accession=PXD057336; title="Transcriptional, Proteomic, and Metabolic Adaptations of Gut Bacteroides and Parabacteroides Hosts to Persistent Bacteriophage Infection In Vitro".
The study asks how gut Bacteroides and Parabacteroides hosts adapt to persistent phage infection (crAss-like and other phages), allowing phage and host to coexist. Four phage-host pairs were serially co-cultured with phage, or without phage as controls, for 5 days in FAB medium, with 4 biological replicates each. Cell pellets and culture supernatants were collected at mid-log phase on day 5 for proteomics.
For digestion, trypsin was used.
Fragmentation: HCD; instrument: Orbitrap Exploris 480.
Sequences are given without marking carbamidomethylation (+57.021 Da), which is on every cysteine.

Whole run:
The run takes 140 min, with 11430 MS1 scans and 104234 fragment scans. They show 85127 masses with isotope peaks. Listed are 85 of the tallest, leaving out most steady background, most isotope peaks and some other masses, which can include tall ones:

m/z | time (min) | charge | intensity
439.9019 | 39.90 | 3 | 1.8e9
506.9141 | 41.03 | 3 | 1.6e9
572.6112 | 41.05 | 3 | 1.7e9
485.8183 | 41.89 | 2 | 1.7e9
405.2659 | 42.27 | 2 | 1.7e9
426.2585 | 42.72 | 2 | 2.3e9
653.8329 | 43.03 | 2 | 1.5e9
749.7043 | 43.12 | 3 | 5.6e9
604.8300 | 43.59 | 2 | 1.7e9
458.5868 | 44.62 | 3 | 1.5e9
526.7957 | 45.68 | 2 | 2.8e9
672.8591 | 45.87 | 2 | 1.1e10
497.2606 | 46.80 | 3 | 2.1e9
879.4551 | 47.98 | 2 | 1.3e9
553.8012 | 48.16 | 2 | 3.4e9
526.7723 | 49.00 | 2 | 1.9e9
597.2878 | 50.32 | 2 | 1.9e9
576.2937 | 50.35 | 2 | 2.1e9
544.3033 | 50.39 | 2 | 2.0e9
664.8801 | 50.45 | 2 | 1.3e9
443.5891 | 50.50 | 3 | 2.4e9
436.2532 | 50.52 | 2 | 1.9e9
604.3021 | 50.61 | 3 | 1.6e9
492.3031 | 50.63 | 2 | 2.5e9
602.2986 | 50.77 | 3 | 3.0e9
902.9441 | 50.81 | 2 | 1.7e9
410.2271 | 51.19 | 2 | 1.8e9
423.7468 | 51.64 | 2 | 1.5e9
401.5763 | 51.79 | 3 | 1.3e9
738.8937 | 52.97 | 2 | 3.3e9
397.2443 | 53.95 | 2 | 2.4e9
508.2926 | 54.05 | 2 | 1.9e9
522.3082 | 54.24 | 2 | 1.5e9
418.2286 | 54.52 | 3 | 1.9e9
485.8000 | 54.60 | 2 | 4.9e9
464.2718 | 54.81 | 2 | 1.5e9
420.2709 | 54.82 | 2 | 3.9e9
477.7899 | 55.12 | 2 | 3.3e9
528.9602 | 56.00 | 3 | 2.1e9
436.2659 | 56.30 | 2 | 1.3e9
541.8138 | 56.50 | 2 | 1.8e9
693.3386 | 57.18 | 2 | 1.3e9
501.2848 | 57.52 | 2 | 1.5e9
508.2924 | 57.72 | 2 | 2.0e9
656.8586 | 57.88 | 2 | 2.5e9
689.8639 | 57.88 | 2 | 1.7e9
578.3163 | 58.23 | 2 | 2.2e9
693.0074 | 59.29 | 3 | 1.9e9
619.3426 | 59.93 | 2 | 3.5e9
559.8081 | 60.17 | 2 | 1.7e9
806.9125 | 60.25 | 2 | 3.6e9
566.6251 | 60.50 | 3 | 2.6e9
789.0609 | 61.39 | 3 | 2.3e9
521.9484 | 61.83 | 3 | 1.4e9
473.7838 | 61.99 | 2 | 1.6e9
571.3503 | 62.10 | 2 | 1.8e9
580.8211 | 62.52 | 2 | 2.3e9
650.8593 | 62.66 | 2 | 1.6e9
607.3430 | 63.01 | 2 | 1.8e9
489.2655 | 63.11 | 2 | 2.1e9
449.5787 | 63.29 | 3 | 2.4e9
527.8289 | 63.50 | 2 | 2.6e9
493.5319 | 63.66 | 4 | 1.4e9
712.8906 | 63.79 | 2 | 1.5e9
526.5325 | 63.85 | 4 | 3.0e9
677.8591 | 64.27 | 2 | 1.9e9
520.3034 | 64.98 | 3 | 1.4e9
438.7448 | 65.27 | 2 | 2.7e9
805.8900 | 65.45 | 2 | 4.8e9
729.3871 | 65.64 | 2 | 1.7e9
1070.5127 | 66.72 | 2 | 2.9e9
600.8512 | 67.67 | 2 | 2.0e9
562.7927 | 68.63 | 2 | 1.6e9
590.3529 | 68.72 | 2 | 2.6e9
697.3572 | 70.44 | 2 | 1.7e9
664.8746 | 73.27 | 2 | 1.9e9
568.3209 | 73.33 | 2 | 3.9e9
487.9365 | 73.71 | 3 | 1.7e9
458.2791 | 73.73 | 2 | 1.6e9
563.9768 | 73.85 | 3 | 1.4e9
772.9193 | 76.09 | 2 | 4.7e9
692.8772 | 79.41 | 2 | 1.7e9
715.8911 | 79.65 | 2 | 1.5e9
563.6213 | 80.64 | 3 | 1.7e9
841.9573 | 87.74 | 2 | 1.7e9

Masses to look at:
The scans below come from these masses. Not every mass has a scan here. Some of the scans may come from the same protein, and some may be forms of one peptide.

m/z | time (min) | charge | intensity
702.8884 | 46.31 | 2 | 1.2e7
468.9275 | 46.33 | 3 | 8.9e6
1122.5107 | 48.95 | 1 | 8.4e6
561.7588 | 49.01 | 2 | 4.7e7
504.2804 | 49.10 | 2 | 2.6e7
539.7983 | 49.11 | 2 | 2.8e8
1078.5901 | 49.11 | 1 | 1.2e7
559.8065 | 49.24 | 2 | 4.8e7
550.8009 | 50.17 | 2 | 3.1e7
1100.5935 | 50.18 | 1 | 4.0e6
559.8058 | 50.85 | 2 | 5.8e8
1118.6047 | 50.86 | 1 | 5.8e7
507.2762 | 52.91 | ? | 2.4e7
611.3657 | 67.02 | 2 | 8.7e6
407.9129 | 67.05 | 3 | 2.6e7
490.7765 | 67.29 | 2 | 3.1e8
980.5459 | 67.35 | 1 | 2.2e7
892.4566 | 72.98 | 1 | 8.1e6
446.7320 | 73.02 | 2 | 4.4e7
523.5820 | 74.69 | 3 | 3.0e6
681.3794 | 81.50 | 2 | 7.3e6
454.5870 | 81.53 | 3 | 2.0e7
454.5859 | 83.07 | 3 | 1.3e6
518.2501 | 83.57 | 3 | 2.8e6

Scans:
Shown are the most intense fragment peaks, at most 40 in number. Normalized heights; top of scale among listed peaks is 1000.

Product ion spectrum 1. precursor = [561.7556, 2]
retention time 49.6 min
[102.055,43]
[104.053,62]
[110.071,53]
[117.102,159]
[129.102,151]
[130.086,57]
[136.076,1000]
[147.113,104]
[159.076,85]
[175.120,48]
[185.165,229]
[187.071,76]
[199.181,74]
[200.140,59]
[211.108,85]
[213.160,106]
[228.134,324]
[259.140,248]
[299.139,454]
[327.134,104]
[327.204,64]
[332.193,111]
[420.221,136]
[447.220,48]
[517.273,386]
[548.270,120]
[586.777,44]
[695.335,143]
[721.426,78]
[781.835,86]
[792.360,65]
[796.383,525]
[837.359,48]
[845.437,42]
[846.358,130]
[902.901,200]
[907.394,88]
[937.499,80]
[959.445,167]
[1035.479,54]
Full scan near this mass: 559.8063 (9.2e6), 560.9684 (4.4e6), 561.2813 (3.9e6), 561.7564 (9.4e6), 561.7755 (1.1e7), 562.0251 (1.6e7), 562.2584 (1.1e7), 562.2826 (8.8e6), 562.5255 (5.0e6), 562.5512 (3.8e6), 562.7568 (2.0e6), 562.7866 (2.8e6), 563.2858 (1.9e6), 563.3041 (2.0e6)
Candidate sequences:
- YYTFTDGQK, probability 90%
From: Uncharacterized protein (DWX27_04365, A0A412PGV5, Bacteroides intestinalis)
Ion assignments: 129.102 is y(1)-H2O, 130.086 is y(1)-NH3, 136.076 is imm Y, 147.113 is y(1), 299.139 is a(2), 327.134 is b(2), 332.193 is y(3), 447.220 is y(4), 548.270 is y(5), 695.335 is y(6), 796.383 is y(7), 959.445 is y(8)
Likely also present: VQVILECTEHKDSGMPGTSR (4+), giving 175.120 is y(1), 228.134 is b(2), 327.204 is b(3), 420.221 is y(4), 517.273 is y(5), 907.394 is y(9)

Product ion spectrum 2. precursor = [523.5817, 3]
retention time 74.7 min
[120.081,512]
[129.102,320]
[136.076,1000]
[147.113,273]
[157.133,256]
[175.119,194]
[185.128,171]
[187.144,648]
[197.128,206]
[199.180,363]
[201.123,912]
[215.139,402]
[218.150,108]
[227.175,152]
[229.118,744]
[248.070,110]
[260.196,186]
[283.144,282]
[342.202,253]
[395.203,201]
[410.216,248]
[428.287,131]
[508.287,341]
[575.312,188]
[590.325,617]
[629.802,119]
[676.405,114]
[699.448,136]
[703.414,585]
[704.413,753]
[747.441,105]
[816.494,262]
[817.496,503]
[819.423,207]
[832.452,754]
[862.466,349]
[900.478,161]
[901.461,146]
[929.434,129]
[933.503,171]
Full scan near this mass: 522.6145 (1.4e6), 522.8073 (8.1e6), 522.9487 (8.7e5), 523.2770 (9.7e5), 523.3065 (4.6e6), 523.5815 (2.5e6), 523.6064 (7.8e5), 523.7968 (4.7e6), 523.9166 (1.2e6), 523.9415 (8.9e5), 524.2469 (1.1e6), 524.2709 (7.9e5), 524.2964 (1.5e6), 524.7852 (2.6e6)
Candidate sequences:
- YFDELM(ox)ELHDLK, probability 90%
From: Uncharacterized protein (DWX27_04365, A0A412PGV5, Bacteroides intestinalis)
Ion assignments: 120.081 is imm F, 129.102 is y(1)-H2O, 136.076 is imm Y, 147.113 is y(1), 260.196 is y(2), 283.144 is a(2), 629.802 is y(10)²⁺, 901.461 is y(7)

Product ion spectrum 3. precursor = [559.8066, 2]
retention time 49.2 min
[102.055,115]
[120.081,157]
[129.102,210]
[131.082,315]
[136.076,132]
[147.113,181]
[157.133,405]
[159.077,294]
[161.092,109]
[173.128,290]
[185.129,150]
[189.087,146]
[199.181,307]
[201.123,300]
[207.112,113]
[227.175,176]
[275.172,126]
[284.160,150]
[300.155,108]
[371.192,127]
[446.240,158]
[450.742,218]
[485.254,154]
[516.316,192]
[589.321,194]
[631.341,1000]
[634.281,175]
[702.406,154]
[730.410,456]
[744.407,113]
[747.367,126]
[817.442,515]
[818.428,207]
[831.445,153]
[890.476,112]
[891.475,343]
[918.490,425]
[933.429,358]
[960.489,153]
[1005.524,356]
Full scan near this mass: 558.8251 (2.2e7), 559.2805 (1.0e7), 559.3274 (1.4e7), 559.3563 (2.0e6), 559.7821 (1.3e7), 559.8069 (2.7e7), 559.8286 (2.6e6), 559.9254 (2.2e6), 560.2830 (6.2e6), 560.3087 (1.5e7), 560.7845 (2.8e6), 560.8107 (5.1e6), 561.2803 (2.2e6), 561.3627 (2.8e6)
Candidate sequences:
- LSTSVDGALGAK, probability 99%
From: Uncharacterized protein (DWX27_04365, A0A412PGV5, Bacteroides intestinalis)
Ion assignments: 129.102 is y(1)-H2O, 147.113 is y(1), 157.133 is internal AL-CO, 161.092 is internal ST-CO, 173.128 is a(2), 185.129 is internal AL, 189.087 is internal ST, 201.123 is b(2), 275.172 is y(3), 284.160 is b(3)-H2O, 371.192 is b(4)-H2O, 450.742 is y(10)-H2O²⁺, 516.316 is y(6), 631.341 is y(7), 730.410 is y(8), 817.442 is y(9), 918.490 is y(10), 1005.524 is y(11)
Likely also present: SAEEIAEIEK (2+), giving 159.077 is b(2), 589.321 is y(5), 702.406 is y(6), 831.445 is y(7), 960.489 is y(8)

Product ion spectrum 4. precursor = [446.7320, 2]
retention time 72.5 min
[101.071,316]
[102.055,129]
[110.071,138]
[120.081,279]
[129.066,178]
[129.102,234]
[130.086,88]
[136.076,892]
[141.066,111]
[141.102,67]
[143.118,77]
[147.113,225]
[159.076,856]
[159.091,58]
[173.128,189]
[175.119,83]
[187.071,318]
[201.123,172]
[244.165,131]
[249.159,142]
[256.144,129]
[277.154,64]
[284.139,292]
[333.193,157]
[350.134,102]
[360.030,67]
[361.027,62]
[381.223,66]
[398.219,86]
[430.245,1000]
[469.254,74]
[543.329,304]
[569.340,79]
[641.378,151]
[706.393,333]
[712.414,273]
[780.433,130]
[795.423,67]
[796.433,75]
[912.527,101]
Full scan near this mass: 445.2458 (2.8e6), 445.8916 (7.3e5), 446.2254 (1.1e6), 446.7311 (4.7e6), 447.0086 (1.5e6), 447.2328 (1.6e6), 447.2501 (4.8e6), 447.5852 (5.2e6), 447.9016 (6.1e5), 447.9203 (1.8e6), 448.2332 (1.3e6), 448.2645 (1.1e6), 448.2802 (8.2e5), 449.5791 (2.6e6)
Candidate sequences:
- DAYLPWK, probability 99%
From: Uncharacterized protein (DWX27_04365, A0A412PGV5, Bacteroides intestinalis)
Ion assignments: 129.102 is y(1)-H2O, 130.086 is y(1)-NH3, 136.076 is imm Y, 147.113 is y(1), 159.076 is a(2), 159.091 is imm W, 187.071 is b(2), 249.159 is internal YL-CO, 256.144 is internal PW-CO, 277.154 is internal YL, 284.139 is internal PW, 333.193 is y(2), 350.134 is b(3), 430.245 is y(3), 543.329 is y(4), 706.393 is y(5)
Likely also present: GAEGLSIAFLHPK (3+), giving 129.066 is b(2), 244.165 is y(2), 381.223 is y(3), 641.378 is y(5), 712.414 is y(6), 912.527 is y(8)

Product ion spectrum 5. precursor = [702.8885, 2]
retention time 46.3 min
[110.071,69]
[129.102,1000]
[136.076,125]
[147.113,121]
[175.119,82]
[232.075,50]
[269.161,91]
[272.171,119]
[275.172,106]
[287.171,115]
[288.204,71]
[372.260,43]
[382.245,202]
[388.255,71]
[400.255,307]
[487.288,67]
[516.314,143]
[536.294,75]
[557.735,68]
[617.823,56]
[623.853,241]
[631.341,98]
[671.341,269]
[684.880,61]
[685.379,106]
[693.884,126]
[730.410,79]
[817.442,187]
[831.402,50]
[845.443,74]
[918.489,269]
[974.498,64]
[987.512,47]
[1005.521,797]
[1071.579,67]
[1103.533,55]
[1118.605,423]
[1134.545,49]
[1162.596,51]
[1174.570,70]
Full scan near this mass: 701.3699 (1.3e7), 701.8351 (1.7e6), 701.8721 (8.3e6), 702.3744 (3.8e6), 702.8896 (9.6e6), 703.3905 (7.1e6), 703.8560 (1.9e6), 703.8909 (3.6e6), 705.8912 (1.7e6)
Relative to scan 3, this peptide measures about 286.16 Da heavier. Recurring here: scan 3's y(1), y(3), y(6), y(7), y(8), y(9), y(10) and y(11). Moved by the same mass: scan 3's b(2) to 487.288 (b(5) here).
Candidate sequences:
- GTKLSTSVDGALGAK, probability 99%
From: Uncharacterized protein (DWX27_04365, A0A412PGV5, Bacteroides intestinalis)
Ion assignments: 129.102 is y(1)-H2O, 147.113 is y(1), 269.161 is b(3)-H2O, 275.172 is y(3), 287.171 is b(3), 372.260 is a(4), 382.245 is b(4)-H2O, 388.255 is y(4), 400.255 is b(4), 487.288 is b(5), 516.314 is y(6), 623.853 is y(13)²⁺, 631.341 is y(7), 693.884 is parent-H2O²⁺, 730.410 is y(8), 817.442 is y(9), 918.489 is y(10), 987.512 is y(11)-H2O, 1005.521 is y(11), 1118.605 is y(12)

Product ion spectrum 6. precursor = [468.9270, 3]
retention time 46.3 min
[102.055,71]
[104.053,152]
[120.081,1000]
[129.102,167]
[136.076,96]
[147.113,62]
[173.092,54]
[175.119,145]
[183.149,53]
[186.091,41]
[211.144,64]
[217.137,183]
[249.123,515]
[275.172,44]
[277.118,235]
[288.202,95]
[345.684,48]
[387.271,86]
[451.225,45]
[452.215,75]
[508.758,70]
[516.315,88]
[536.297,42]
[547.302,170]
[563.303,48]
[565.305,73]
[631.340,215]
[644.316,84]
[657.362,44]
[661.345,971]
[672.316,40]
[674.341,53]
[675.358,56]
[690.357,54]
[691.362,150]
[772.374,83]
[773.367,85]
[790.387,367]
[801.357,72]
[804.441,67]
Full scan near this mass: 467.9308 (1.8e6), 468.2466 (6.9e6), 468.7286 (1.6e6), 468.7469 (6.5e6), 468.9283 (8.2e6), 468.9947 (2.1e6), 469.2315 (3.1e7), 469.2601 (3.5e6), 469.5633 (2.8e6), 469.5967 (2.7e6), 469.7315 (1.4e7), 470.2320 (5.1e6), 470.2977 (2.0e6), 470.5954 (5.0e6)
The same neutral mass as scan 5, in a different charge state and at about the same time. The peaks in common include scan 5's y(1), y(3), y(6) and y(7).
Candidate sequences:
- GTKLSTSVDGALGAK, probability 90%
From: Uncharacterized protein (DWX27_04365, A0A412PGV5, Bacteroides intestinalis)
Ion assignments: 129.102 is y(1)-H2O, 147.113 is y(1), 275.172 is y(3), 516.315 is y(6), 631.340 is y(7), 657.362 is b(7)-H2O, 675.358 is b(7)
Likely also present: FENCVIR (2+), giving 175.119 is y(1), 277.118 is b(2), 288.202 is y(2), 387.271 is y(3), 547.302 is y(4), 661.345 is y(5), 790.387 is y(6)

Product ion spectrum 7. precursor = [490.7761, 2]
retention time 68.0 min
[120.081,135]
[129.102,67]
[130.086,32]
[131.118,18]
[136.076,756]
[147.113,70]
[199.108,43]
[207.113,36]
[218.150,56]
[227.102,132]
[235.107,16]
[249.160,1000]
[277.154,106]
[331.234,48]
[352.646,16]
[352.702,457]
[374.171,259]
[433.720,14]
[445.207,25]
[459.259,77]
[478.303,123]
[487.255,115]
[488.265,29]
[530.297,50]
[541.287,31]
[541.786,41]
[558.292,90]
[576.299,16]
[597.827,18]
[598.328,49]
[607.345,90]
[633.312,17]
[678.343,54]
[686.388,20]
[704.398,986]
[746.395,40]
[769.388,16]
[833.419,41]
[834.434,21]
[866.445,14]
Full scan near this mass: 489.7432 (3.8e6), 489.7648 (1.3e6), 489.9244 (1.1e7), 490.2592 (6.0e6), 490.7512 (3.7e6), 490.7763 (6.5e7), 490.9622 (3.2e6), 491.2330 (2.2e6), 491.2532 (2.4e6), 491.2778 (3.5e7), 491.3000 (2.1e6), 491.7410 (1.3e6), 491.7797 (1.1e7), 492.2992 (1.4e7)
Candidate sequences:
- YIPEFIAK, probability 99%
From: Uncharacterized protein (DWX27_04365, A0A412PGV5, Bacteroides intestinalis)
Ion assignments: 120.081 is imm F, 129.102 is y(1)-H2O, 130.086 is y(1)-NH3, 136.076 is imm Y, 147.113 is y(1), 199.108 is internal PE-CO, 218.150 is y(2), 227.102 is internal PE, 249.160 is a(2), 277.154 is b(2), 331.234 is y(3), 352.702 is y(6)²⁺, 374.171 is internal PEF, 478.303 is y(4), 487.255 is internal IPEF, 558.292 is internal PEFIA, 607.345 is y(5), 686.388 is y(6)-H2O, 704.398 is y(6), 834.434 is b(7)

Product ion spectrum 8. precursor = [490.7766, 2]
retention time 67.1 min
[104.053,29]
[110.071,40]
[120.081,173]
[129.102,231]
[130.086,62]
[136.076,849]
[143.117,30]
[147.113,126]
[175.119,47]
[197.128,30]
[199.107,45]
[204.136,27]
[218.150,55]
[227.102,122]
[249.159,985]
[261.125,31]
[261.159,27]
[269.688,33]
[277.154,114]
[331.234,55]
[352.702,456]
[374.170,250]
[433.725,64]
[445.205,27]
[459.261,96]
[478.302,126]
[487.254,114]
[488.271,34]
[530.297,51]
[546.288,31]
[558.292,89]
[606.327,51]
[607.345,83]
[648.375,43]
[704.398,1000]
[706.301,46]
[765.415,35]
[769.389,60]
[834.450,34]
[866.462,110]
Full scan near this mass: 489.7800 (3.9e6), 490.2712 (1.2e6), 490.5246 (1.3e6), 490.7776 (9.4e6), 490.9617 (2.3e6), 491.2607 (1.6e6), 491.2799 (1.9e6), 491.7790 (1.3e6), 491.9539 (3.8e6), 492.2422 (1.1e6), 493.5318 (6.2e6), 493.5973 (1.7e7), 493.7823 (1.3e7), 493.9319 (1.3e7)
Same precursor as scan 7. Shared peaks include scan 7's b(2), y(1), y(2), y(3), y(4), y(5), y(6) and y(6)²⁺.
Candidate sequences:
- YIPEFIAK, probability 99%
From: Uncharacterized protein (DWX27_04365, A0A412PGV5, Bacteroides intestinalis)
Ion assignments: 120.081 is imm F, 129.102 is y(1)-H2O, 130.086 is y(1)-NH3, 136.076 is imm Y, 147.113 is y(1), 199.107 is internal PE-CO, 218.150 is y(2), 227.102 is internal PE, 249.159 is a(2), 261.159 is internal FI, 277.154 is b(2), 331.234 is y(3), 352.702 is y(6)²⁺, 374.170 is internal PEF, 478.302 is y(4), 487.254 is internal IPEF, 558.292 is internal PEFIA, 607.345 is y(5), 704.398 is y(6)

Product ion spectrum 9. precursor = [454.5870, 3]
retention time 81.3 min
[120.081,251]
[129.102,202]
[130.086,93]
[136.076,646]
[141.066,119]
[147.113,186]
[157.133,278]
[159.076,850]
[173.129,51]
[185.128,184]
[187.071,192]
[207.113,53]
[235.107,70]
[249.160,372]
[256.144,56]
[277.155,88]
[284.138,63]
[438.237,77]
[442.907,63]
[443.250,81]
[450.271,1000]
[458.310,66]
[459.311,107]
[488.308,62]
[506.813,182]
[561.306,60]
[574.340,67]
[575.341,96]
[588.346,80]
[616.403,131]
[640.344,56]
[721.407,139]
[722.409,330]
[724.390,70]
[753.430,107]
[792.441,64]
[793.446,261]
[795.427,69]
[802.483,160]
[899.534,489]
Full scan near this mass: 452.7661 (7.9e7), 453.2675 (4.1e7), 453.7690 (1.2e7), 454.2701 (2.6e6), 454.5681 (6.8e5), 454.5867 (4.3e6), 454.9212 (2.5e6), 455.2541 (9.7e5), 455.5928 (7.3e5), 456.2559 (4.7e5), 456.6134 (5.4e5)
Relative to scan 4, the neutral mass is about 469.29 Da heavier. Shared peaks include scan 4's b(2) and y(1). Moved by the same mass: scan 4's y(2) to 802.483 (y(6) here), y(3) to 899.534 (y(7) here).
Candidate sequences:
- DAYLPWKEVLK, probability 99%
From: Uncharacterized protein (DWX27_04365, A0A412PGV5, Bacteroides intestinalis)
Ion assignments: 129.102 is y(1)-H2O, 130.086 is y(1)-NH3, 136.076 is imm Y, 147.113 is y(1), 159.076 is a(2), 187.071 is b(2), 207.113 is internal AY-CO, 235.107 is internal AY, 249.160 is internal YL-CO, 256.144 is internal PW-CO, 277.155 is internal YL, 284.138 is internal PW, 450.271 is y(7)²⁺, 488.308 is y(4), 506.813 is y(8)²⁺, 588.346 is y(9)²⁺, 616.403 is y(5), 640.344 is internal PWKEV, 753.430 is internal PWKEVL, 802.483 is y(6), 899.534 is y(7)

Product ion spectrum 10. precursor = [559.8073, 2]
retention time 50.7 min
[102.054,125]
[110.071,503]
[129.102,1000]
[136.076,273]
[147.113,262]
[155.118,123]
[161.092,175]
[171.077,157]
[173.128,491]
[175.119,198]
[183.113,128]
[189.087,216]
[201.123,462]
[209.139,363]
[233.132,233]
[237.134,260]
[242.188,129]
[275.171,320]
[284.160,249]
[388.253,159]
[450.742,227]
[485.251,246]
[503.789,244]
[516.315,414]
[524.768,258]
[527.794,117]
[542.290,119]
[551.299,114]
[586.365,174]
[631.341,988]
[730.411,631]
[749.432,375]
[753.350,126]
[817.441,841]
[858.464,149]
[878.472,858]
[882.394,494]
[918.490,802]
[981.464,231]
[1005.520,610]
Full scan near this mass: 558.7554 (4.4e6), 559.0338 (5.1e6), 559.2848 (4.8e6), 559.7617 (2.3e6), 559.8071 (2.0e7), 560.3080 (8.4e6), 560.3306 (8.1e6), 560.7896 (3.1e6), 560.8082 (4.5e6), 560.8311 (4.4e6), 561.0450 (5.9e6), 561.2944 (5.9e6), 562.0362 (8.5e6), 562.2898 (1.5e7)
Same precursor as scan 3. Shared peaks include scan 3's y(1), y(3), y(6), y(7), y(8), y(9), y(10) and y(11).
Candidate sequences:
- LSTSVDGALGAK, probability 99%
From: Uncharacterized protein (DWX27_04365, A0A412PGV5, Bacteroides intestinalis)
Ion assignments: 129.102 is y(1)-H2O, 147.113 is y(1), 161.092 is internal ST-CO, 171.077 is internal ST-H2O, 173.128 is a(2), 183.113 is b(2)-H2O, 189.087 is internal ST, 201.123 is b(2), 275.171 is y(3), 284.160 is b(3)-H2O, 388.253 is y(4), 450.742 is y(10)-H2O²⁺, 516.315 is y(6), 631.341 is y(7), 730.411 is y(8), 817.441 is y(9), 918.490 is y(10), 1005.520 is y(11)

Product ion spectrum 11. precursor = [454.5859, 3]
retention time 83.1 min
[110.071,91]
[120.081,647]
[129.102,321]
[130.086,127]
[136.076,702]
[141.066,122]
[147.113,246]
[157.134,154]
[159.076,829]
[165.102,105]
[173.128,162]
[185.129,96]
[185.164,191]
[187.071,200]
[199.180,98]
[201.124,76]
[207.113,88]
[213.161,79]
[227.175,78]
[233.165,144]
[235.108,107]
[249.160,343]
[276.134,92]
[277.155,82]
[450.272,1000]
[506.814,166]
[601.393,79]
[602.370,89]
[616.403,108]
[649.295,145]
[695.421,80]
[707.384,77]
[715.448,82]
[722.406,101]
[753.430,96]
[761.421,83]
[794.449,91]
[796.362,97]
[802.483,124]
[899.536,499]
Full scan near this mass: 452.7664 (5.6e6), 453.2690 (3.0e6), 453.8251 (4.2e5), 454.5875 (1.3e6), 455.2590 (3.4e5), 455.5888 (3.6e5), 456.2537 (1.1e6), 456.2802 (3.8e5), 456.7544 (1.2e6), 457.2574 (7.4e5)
The same precursor as scan 9, but 2 min later. Shared peaks include that scan's b(2), y(1), y(5), y(6), y(7), y(7)²⁺ and y(8)²⁺.
Candidate sequences:
- DAYLPWKEVLK, probability 99%
From: Uncharacterized protein (DWX27_04365, A0A412PGV5, Bacteroides intestinalis)
Ion assignments: 129.102 is y(1)-H2O, 130.086 is y(1)-NH3, 136.076 is imm Y, 147.113 is y(1), 159.076 is a(2), 185.164 is internal VL-CO, 187.071 is b(2), 207.113 is internal AY-CO, 213.161 is internal VL, 235.108 is internal AY, 249.160 is internal YL-CO, 277.155 is internal YL, 450.272 is y(7)²⁺, 506.814 is y(8)²⁺, 616.403 is y(5), 753.430 is internal PWKEVL, 802.483 is y(6), 899.536 is y(7)

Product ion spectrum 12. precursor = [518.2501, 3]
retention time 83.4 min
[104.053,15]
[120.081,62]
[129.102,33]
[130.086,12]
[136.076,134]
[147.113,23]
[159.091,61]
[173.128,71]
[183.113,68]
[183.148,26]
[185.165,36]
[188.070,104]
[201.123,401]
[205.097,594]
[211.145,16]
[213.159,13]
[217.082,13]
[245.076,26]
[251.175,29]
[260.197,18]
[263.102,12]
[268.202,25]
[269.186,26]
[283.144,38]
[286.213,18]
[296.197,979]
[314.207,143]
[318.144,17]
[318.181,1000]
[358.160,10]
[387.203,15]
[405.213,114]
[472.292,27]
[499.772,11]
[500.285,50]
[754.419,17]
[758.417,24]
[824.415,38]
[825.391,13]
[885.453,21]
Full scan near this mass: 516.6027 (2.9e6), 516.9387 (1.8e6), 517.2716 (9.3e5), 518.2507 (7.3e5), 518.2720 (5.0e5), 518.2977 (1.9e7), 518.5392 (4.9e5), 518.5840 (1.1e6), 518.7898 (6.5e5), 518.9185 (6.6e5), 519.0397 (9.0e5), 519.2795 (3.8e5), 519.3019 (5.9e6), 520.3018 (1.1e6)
Compared with scan 2, the neutral mass is about 15.99 Da lighter. The peaks in common include scan 2's y(1) and y(2). Shifted by that mass: that scan's y(7) to 885.453.
Candidate sequences:
- YFDELMELHDLK, probability 90%
From: Uncharacterized protein (DWX27_04365, A0A412PGV5, Bacteroides intestinalis)
Ion assignments: 104.053 is imm M, 120.081 is imm F, 129.102 is y(1)-H2O, 130.086 is y(1)-NH3, 136.076 is imm Y, 147.113 is y(1), 260.197 is y(2), 283.144 is a(2), 499.772 is y(8)²⁺, 754.419 is y(6), 885.453 is y(7)

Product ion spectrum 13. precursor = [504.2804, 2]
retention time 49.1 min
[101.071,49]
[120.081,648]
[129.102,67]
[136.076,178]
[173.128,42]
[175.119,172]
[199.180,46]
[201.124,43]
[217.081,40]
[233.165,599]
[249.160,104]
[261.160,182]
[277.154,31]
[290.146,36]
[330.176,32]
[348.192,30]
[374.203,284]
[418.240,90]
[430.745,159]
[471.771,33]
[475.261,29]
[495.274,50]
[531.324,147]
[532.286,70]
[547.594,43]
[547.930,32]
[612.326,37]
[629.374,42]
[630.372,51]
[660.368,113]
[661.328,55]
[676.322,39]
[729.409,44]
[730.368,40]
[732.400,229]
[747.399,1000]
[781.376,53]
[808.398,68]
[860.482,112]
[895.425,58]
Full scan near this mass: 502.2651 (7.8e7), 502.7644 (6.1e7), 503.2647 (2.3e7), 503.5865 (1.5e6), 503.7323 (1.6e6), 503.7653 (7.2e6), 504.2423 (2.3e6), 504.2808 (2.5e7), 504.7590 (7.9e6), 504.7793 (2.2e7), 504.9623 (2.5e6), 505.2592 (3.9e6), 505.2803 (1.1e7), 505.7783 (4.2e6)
Candidate sequences:
- FLSEIKDR, probability 99%
From: Uncharacterized protein (DWX27_04365, A0A412PGV5, Bacteroides intestinalis)
Ion assignments: 120.081 is imm F, 173.128 is internal LS-CO, 175.119 is y(1), 201.124 is internal LS, 217.081 is internal SE, 233.165 is a(2), 261.160 is b(2), 290.146 is y(2), 348.192 is b(3), 374.203 is y(6)²⁺, 418.240 is y(3), 430.745 is y(7)²⁺, 495.274 is parent-H2O²⁺, 531.324 is y(4), 660.368 is y(5), 730.368 is y(6)-NH3, 747.399 is y(6), 860.482 is y(7)

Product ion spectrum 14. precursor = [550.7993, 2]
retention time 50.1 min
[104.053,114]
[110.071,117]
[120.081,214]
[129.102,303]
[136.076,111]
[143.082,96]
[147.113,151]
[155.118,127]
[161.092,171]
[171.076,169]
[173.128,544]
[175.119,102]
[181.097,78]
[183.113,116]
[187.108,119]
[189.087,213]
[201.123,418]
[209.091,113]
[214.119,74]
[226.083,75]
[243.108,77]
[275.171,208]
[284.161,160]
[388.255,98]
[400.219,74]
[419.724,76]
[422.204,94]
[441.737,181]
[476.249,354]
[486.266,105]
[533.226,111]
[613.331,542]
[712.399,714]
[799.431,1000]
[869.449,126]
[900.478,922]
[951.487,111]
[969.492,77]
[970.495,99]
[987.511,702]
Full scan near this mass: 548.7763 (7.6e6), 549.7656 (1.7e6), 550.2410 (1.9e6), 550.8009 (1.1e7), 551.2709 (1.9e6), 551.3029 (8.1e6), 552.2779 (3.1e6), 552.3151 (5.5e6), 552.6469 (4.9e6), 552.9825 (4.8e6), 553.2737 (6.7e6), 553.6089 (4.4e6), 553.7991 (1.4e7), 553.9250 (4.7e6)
Compared with scan 3, this peptide measures about 18.01 Da lighter. Shared peaks include that scan's b(2), y(1) and y(3). Shifted by that mass: scan 3's y(7) to 613.331, y(8) to 712.399, y(9) to 799.431, y(10) to 900.478, y(11) to 987.511.
Candidate sequences:
- LSTSVD(-h2o)GALGAK, probability 85%
From: Uncharacterized protein (DWX27_04365, A0A412PGV5, Bacteroides intestinalis)
Ion assignments: 129.102 is y(1)-H2O, 147.113 is y(1), 161.092 is internal ST-CO, 171.076 is internal ST-H2O, 173.128 is a(2), 183.113 is b(2)-H2O, 187.108 is internal SV, 189.087 is internal ST, 201.123 is b(2), 226.083 is internal D(-h2o)GA, 275.171 is y(3), 284.161 is b(3)-H2O, 388.255 is y(4), 400.219 is y(9)²⁺, 441.737 is y(10)-H2O²⁺, 613.331 is y(7), 712.399 is y(8), 799.431 is y(9), 900.478 is y(10), 969.492 is y(11)-H2O, 987.511 is y(11)

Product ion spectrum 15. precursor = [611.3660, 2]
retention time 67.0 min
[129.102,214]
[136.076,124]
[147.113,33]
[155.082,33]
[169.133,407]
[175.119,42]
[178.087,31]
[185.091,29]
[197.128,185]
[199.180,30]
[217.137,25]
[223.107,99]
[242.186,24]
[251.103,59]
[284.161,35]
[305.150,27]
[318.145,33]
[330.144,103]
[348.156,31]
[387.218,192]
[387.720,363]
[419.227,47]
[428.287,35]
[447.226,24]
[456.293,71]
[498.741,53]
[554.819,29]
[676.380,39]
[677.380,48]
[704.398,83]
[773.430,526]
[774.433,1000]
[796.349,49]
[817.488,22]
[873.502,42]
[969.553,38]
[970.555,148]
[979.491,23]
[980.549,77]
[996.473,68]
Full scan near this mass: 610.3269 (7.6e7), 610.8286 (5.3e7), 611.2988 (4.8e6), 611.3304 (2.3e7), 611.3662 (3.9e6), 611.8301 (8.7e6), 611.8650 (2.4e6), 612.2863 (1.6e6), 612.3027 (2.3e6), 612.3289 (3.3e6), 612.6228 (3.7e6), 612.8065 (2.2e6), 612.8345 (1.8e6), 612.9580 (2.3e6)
Candidate sequences:
- IKYIPEFIAK, probability 90%
From: Uncharacterized protein (DWX27_04365, A0A412PGV5, Bacteroides intestinalis)
Ion assignments: 129.102 is y(1)-H2O, 136.076 is imm Y, 147.113 is y(1), 242.186 is b(2), 554.819 is y(9)²⁺, 704.398 is y(6), 817.488 is y(7), 980.549 is y(8)
Likely also present: YSPVPGYPALR (2+), giving 175.119 is y(1), 251.103 is b(2), 348.156 is b(3), 447.226 is b(4), 456.293 is y(4), 676.380 is y(6), 773.430 is y(7), 969.553 is y(9)

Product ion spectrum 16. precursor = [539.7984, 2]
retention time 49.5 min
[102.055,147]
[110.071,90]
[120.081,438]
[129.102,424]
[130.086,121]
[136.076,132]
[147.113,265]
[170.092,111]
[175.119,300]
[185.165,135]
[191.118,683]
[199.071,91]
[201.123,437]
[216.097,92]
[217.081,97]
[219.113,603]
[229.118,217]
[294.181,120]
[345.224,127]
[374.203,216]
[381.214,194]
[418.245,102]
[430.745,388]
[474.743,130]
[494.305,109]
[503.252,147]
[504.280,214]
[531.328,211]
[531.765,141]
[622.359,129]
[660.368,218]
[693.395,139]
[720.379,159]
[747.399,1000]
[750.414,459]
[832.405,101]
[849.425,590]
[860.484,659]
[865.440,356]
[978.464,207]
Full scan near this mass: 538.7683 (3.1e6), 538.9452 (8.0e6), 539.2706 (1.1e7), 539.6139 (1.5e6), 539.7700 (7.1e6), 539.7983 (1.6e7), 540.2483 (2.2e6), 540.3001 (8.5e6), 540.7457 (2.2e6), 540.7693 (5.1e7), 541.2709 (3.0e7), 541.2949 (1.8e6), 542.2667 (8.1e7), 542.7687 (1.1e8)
Relative to scan 13, this peptide measures about 71.04 Da heavier. The two peak together, so the shorter may have broken off the longer in the ion source. Shared peaks include scan 13's y(1), y(3), y(4), y(5), y(6), y(6)²⁺, y(7) and y(7)²⁺.
Candidate sequences:
- AFLSEIKDR, probability 99%
From: Uncharacterized protein (DWX27_04365, A0A412PGV5, Bacteroides intestinalis)
Ion assignments: 102.055 is imm E, 120.081 is imm F, 175.119 is y(1), 191.118 is a(2), 199.071 is internal SE-H2O, 201.123 is internal LS, 217.081 is internal SE, 219.113 is b(2), 374.203 is y(6)²⁺, 418.245 is y(3), 430.745 is y(7)²⁺, 504.280 is y(8)²⁺, 531.328 is y(4), 660.368 is y(5), 747.399 is y(6), 860.484 is y(7)
Likely also present: GGTDGAQLSFK (2+), giving 147.113 is y(1), 216.097 is b(3), 294.181 is y(2), 381.214 is y(3), 622.359 is y(5), 693.395 is y(6), 750.414 is y(7), 865.440 is y(8)

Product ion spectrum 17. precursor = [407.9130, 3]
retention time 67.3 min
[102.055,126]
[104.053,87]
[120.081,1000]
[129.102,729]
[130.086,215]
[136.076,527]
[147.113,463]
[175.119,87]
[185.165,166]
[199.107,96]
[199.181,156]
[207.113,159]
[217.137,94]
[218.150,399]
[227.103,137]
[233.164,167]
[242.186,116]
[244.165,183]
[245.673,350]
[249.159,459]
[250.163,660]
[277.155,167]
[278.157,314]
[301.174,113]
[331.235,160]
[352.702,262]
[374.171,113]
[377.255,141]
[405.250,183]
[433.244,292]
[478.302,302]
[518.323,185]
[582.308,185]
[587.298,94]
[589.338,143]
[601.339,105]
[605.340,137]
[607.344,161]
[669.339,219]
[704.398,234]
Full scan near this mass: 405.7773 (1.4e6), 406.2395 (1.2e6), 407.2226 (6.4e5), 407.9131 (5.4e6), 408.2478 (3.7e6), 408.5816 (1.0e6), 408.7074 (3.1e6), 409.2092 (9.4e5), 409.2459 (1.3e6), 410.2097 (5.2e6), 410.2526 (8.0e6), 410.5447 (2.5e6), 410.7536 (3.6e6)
Same neutral mass as scan 15, at another charge and at about the same time. The peaks in common include scan 15's b(2), y(1) and y(6).
Candidate sequences:
- IKYIPEFIAK, probability 99%
From: Uncharacterized protein (DWX27_04365, A0A412PGV5, Bacteroides intestinalis)
Ion assignments: 102.055 is imm E, 120.081 is imm F, 129.102 is y(1)-H2O, 130.086 is y(1)-NH3, 136.076 is imm Y, 147.113 is y(1), 199.107 is internal PE-CO, 218.150 is y(2), 227.103 is internal PE, 242.186 is b(2), 249.159 is internal YI-CO, 277.155 is internal YI, 331.235 is y(3), 352.702 is y(6)²⁺, 374.171 is internal PEF, 377.255 is a(3), 405.250 is b(3), 478.302 is y(4), 589.338 is y(5)-H2O, 607.344 is y(5), 704.398 is y(6)

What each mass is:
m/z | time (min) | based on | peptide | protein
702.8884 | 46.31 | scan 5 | GTKLSTSVDGALGAK | Uncharacterized protein (A0A412PGV5)
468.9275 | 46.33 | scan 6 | GTKLSTSVDGALGAK | Uncharacterized protein (A0A412PGV5)
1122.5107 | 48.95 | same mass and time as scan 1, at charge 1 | YYTFTDGQK | Uncharacterized protein (A0A412PGV5)
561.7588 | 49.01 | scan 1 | YYTFTDGQK | Uncharacterized protein (A0A412PGV5)
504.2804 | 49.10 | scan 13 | FLSEIKDR | Uncharacterized protein (A0A412PGV5)
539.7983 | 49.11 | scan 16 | AFLSEIKDR | Uncharacterized protein (A0A412PGV5)
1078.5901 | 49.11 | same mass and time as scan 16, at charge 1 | AFLSEIKDR | Uncharacterized protein (A0A412PGV5)
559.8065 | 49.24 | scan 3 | LSTSVDGALGAK | Uncharacterized protein (A0A412PGV5)
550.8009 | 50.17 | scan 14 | LSTSVD(-h2o)GALGAK | Uncharacterized protein (A0A412PGV5)
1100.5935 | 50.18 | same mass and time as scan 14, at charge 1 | LSTSVD(-h2o)GALGAK | Uncharacterized protein (A0A412PGV5)
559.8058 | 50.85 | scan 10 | LSTSVDGALGAK | Uncharacterized protein (A0A412PGV5)
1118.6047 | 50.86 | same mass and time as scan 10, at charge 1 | LSTSVDGALGAK | Uncharacterized protein (A0A412PGV5)
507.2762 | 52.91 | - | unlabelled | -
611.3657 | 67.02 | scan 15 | IKYIPEFIAK | Uncharacterized protein (A0A412PGV5)
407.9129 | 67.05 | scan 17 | IKYIPEFIAK | Uncharacterized protein (A0A412PGV5)
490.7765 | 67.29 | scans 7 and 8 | YIPEFIAK | Uncharacterized protein (A0A412PGV5)
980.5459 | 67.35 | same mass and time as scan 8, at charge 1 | YIPEFIAK | Uncharacterized protein (A0A412PGV5)
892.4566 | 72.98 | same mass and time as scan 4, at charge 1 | DAYLPWK | Uncharacterized protein (A0A412PGV5)
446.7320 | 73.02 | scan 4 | DAYLPWK | Uncharacterized protein (A0A412PGV5)
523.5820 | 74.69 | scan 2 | YFDELM(ox)ELHDLK | Uncharacterized protein (A0A412PGV5)
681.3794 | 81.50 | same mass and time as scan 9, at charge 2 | DAYLPWKEVLK | Uncharacterized protein (A0A412PGV5)
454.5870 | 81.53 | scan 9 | DAYLPWKEVLK | Uncharacterized protein (A0A412PGV5)
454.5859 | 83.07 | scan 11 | DAYLPWKEVLK | Uncharacterized protein (A0A412PGV5)
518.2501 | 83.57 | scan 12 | YFDELMELHDLK | Uncharacterized protein (A0A412PGV5)

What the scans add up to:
- Scans 1, 2, 3, 4, 5, 6, 7, 8, 9, 10, 11, 12, 13, 14, 15, 16 and 17: 10 peptides of Uncharacterized protein (DWX27_04365, A0A412PGV5, Bacteroides intestinalis). These scans cover residues 44-54, 61-69, 73-81 and 89-125 of its 441 residues.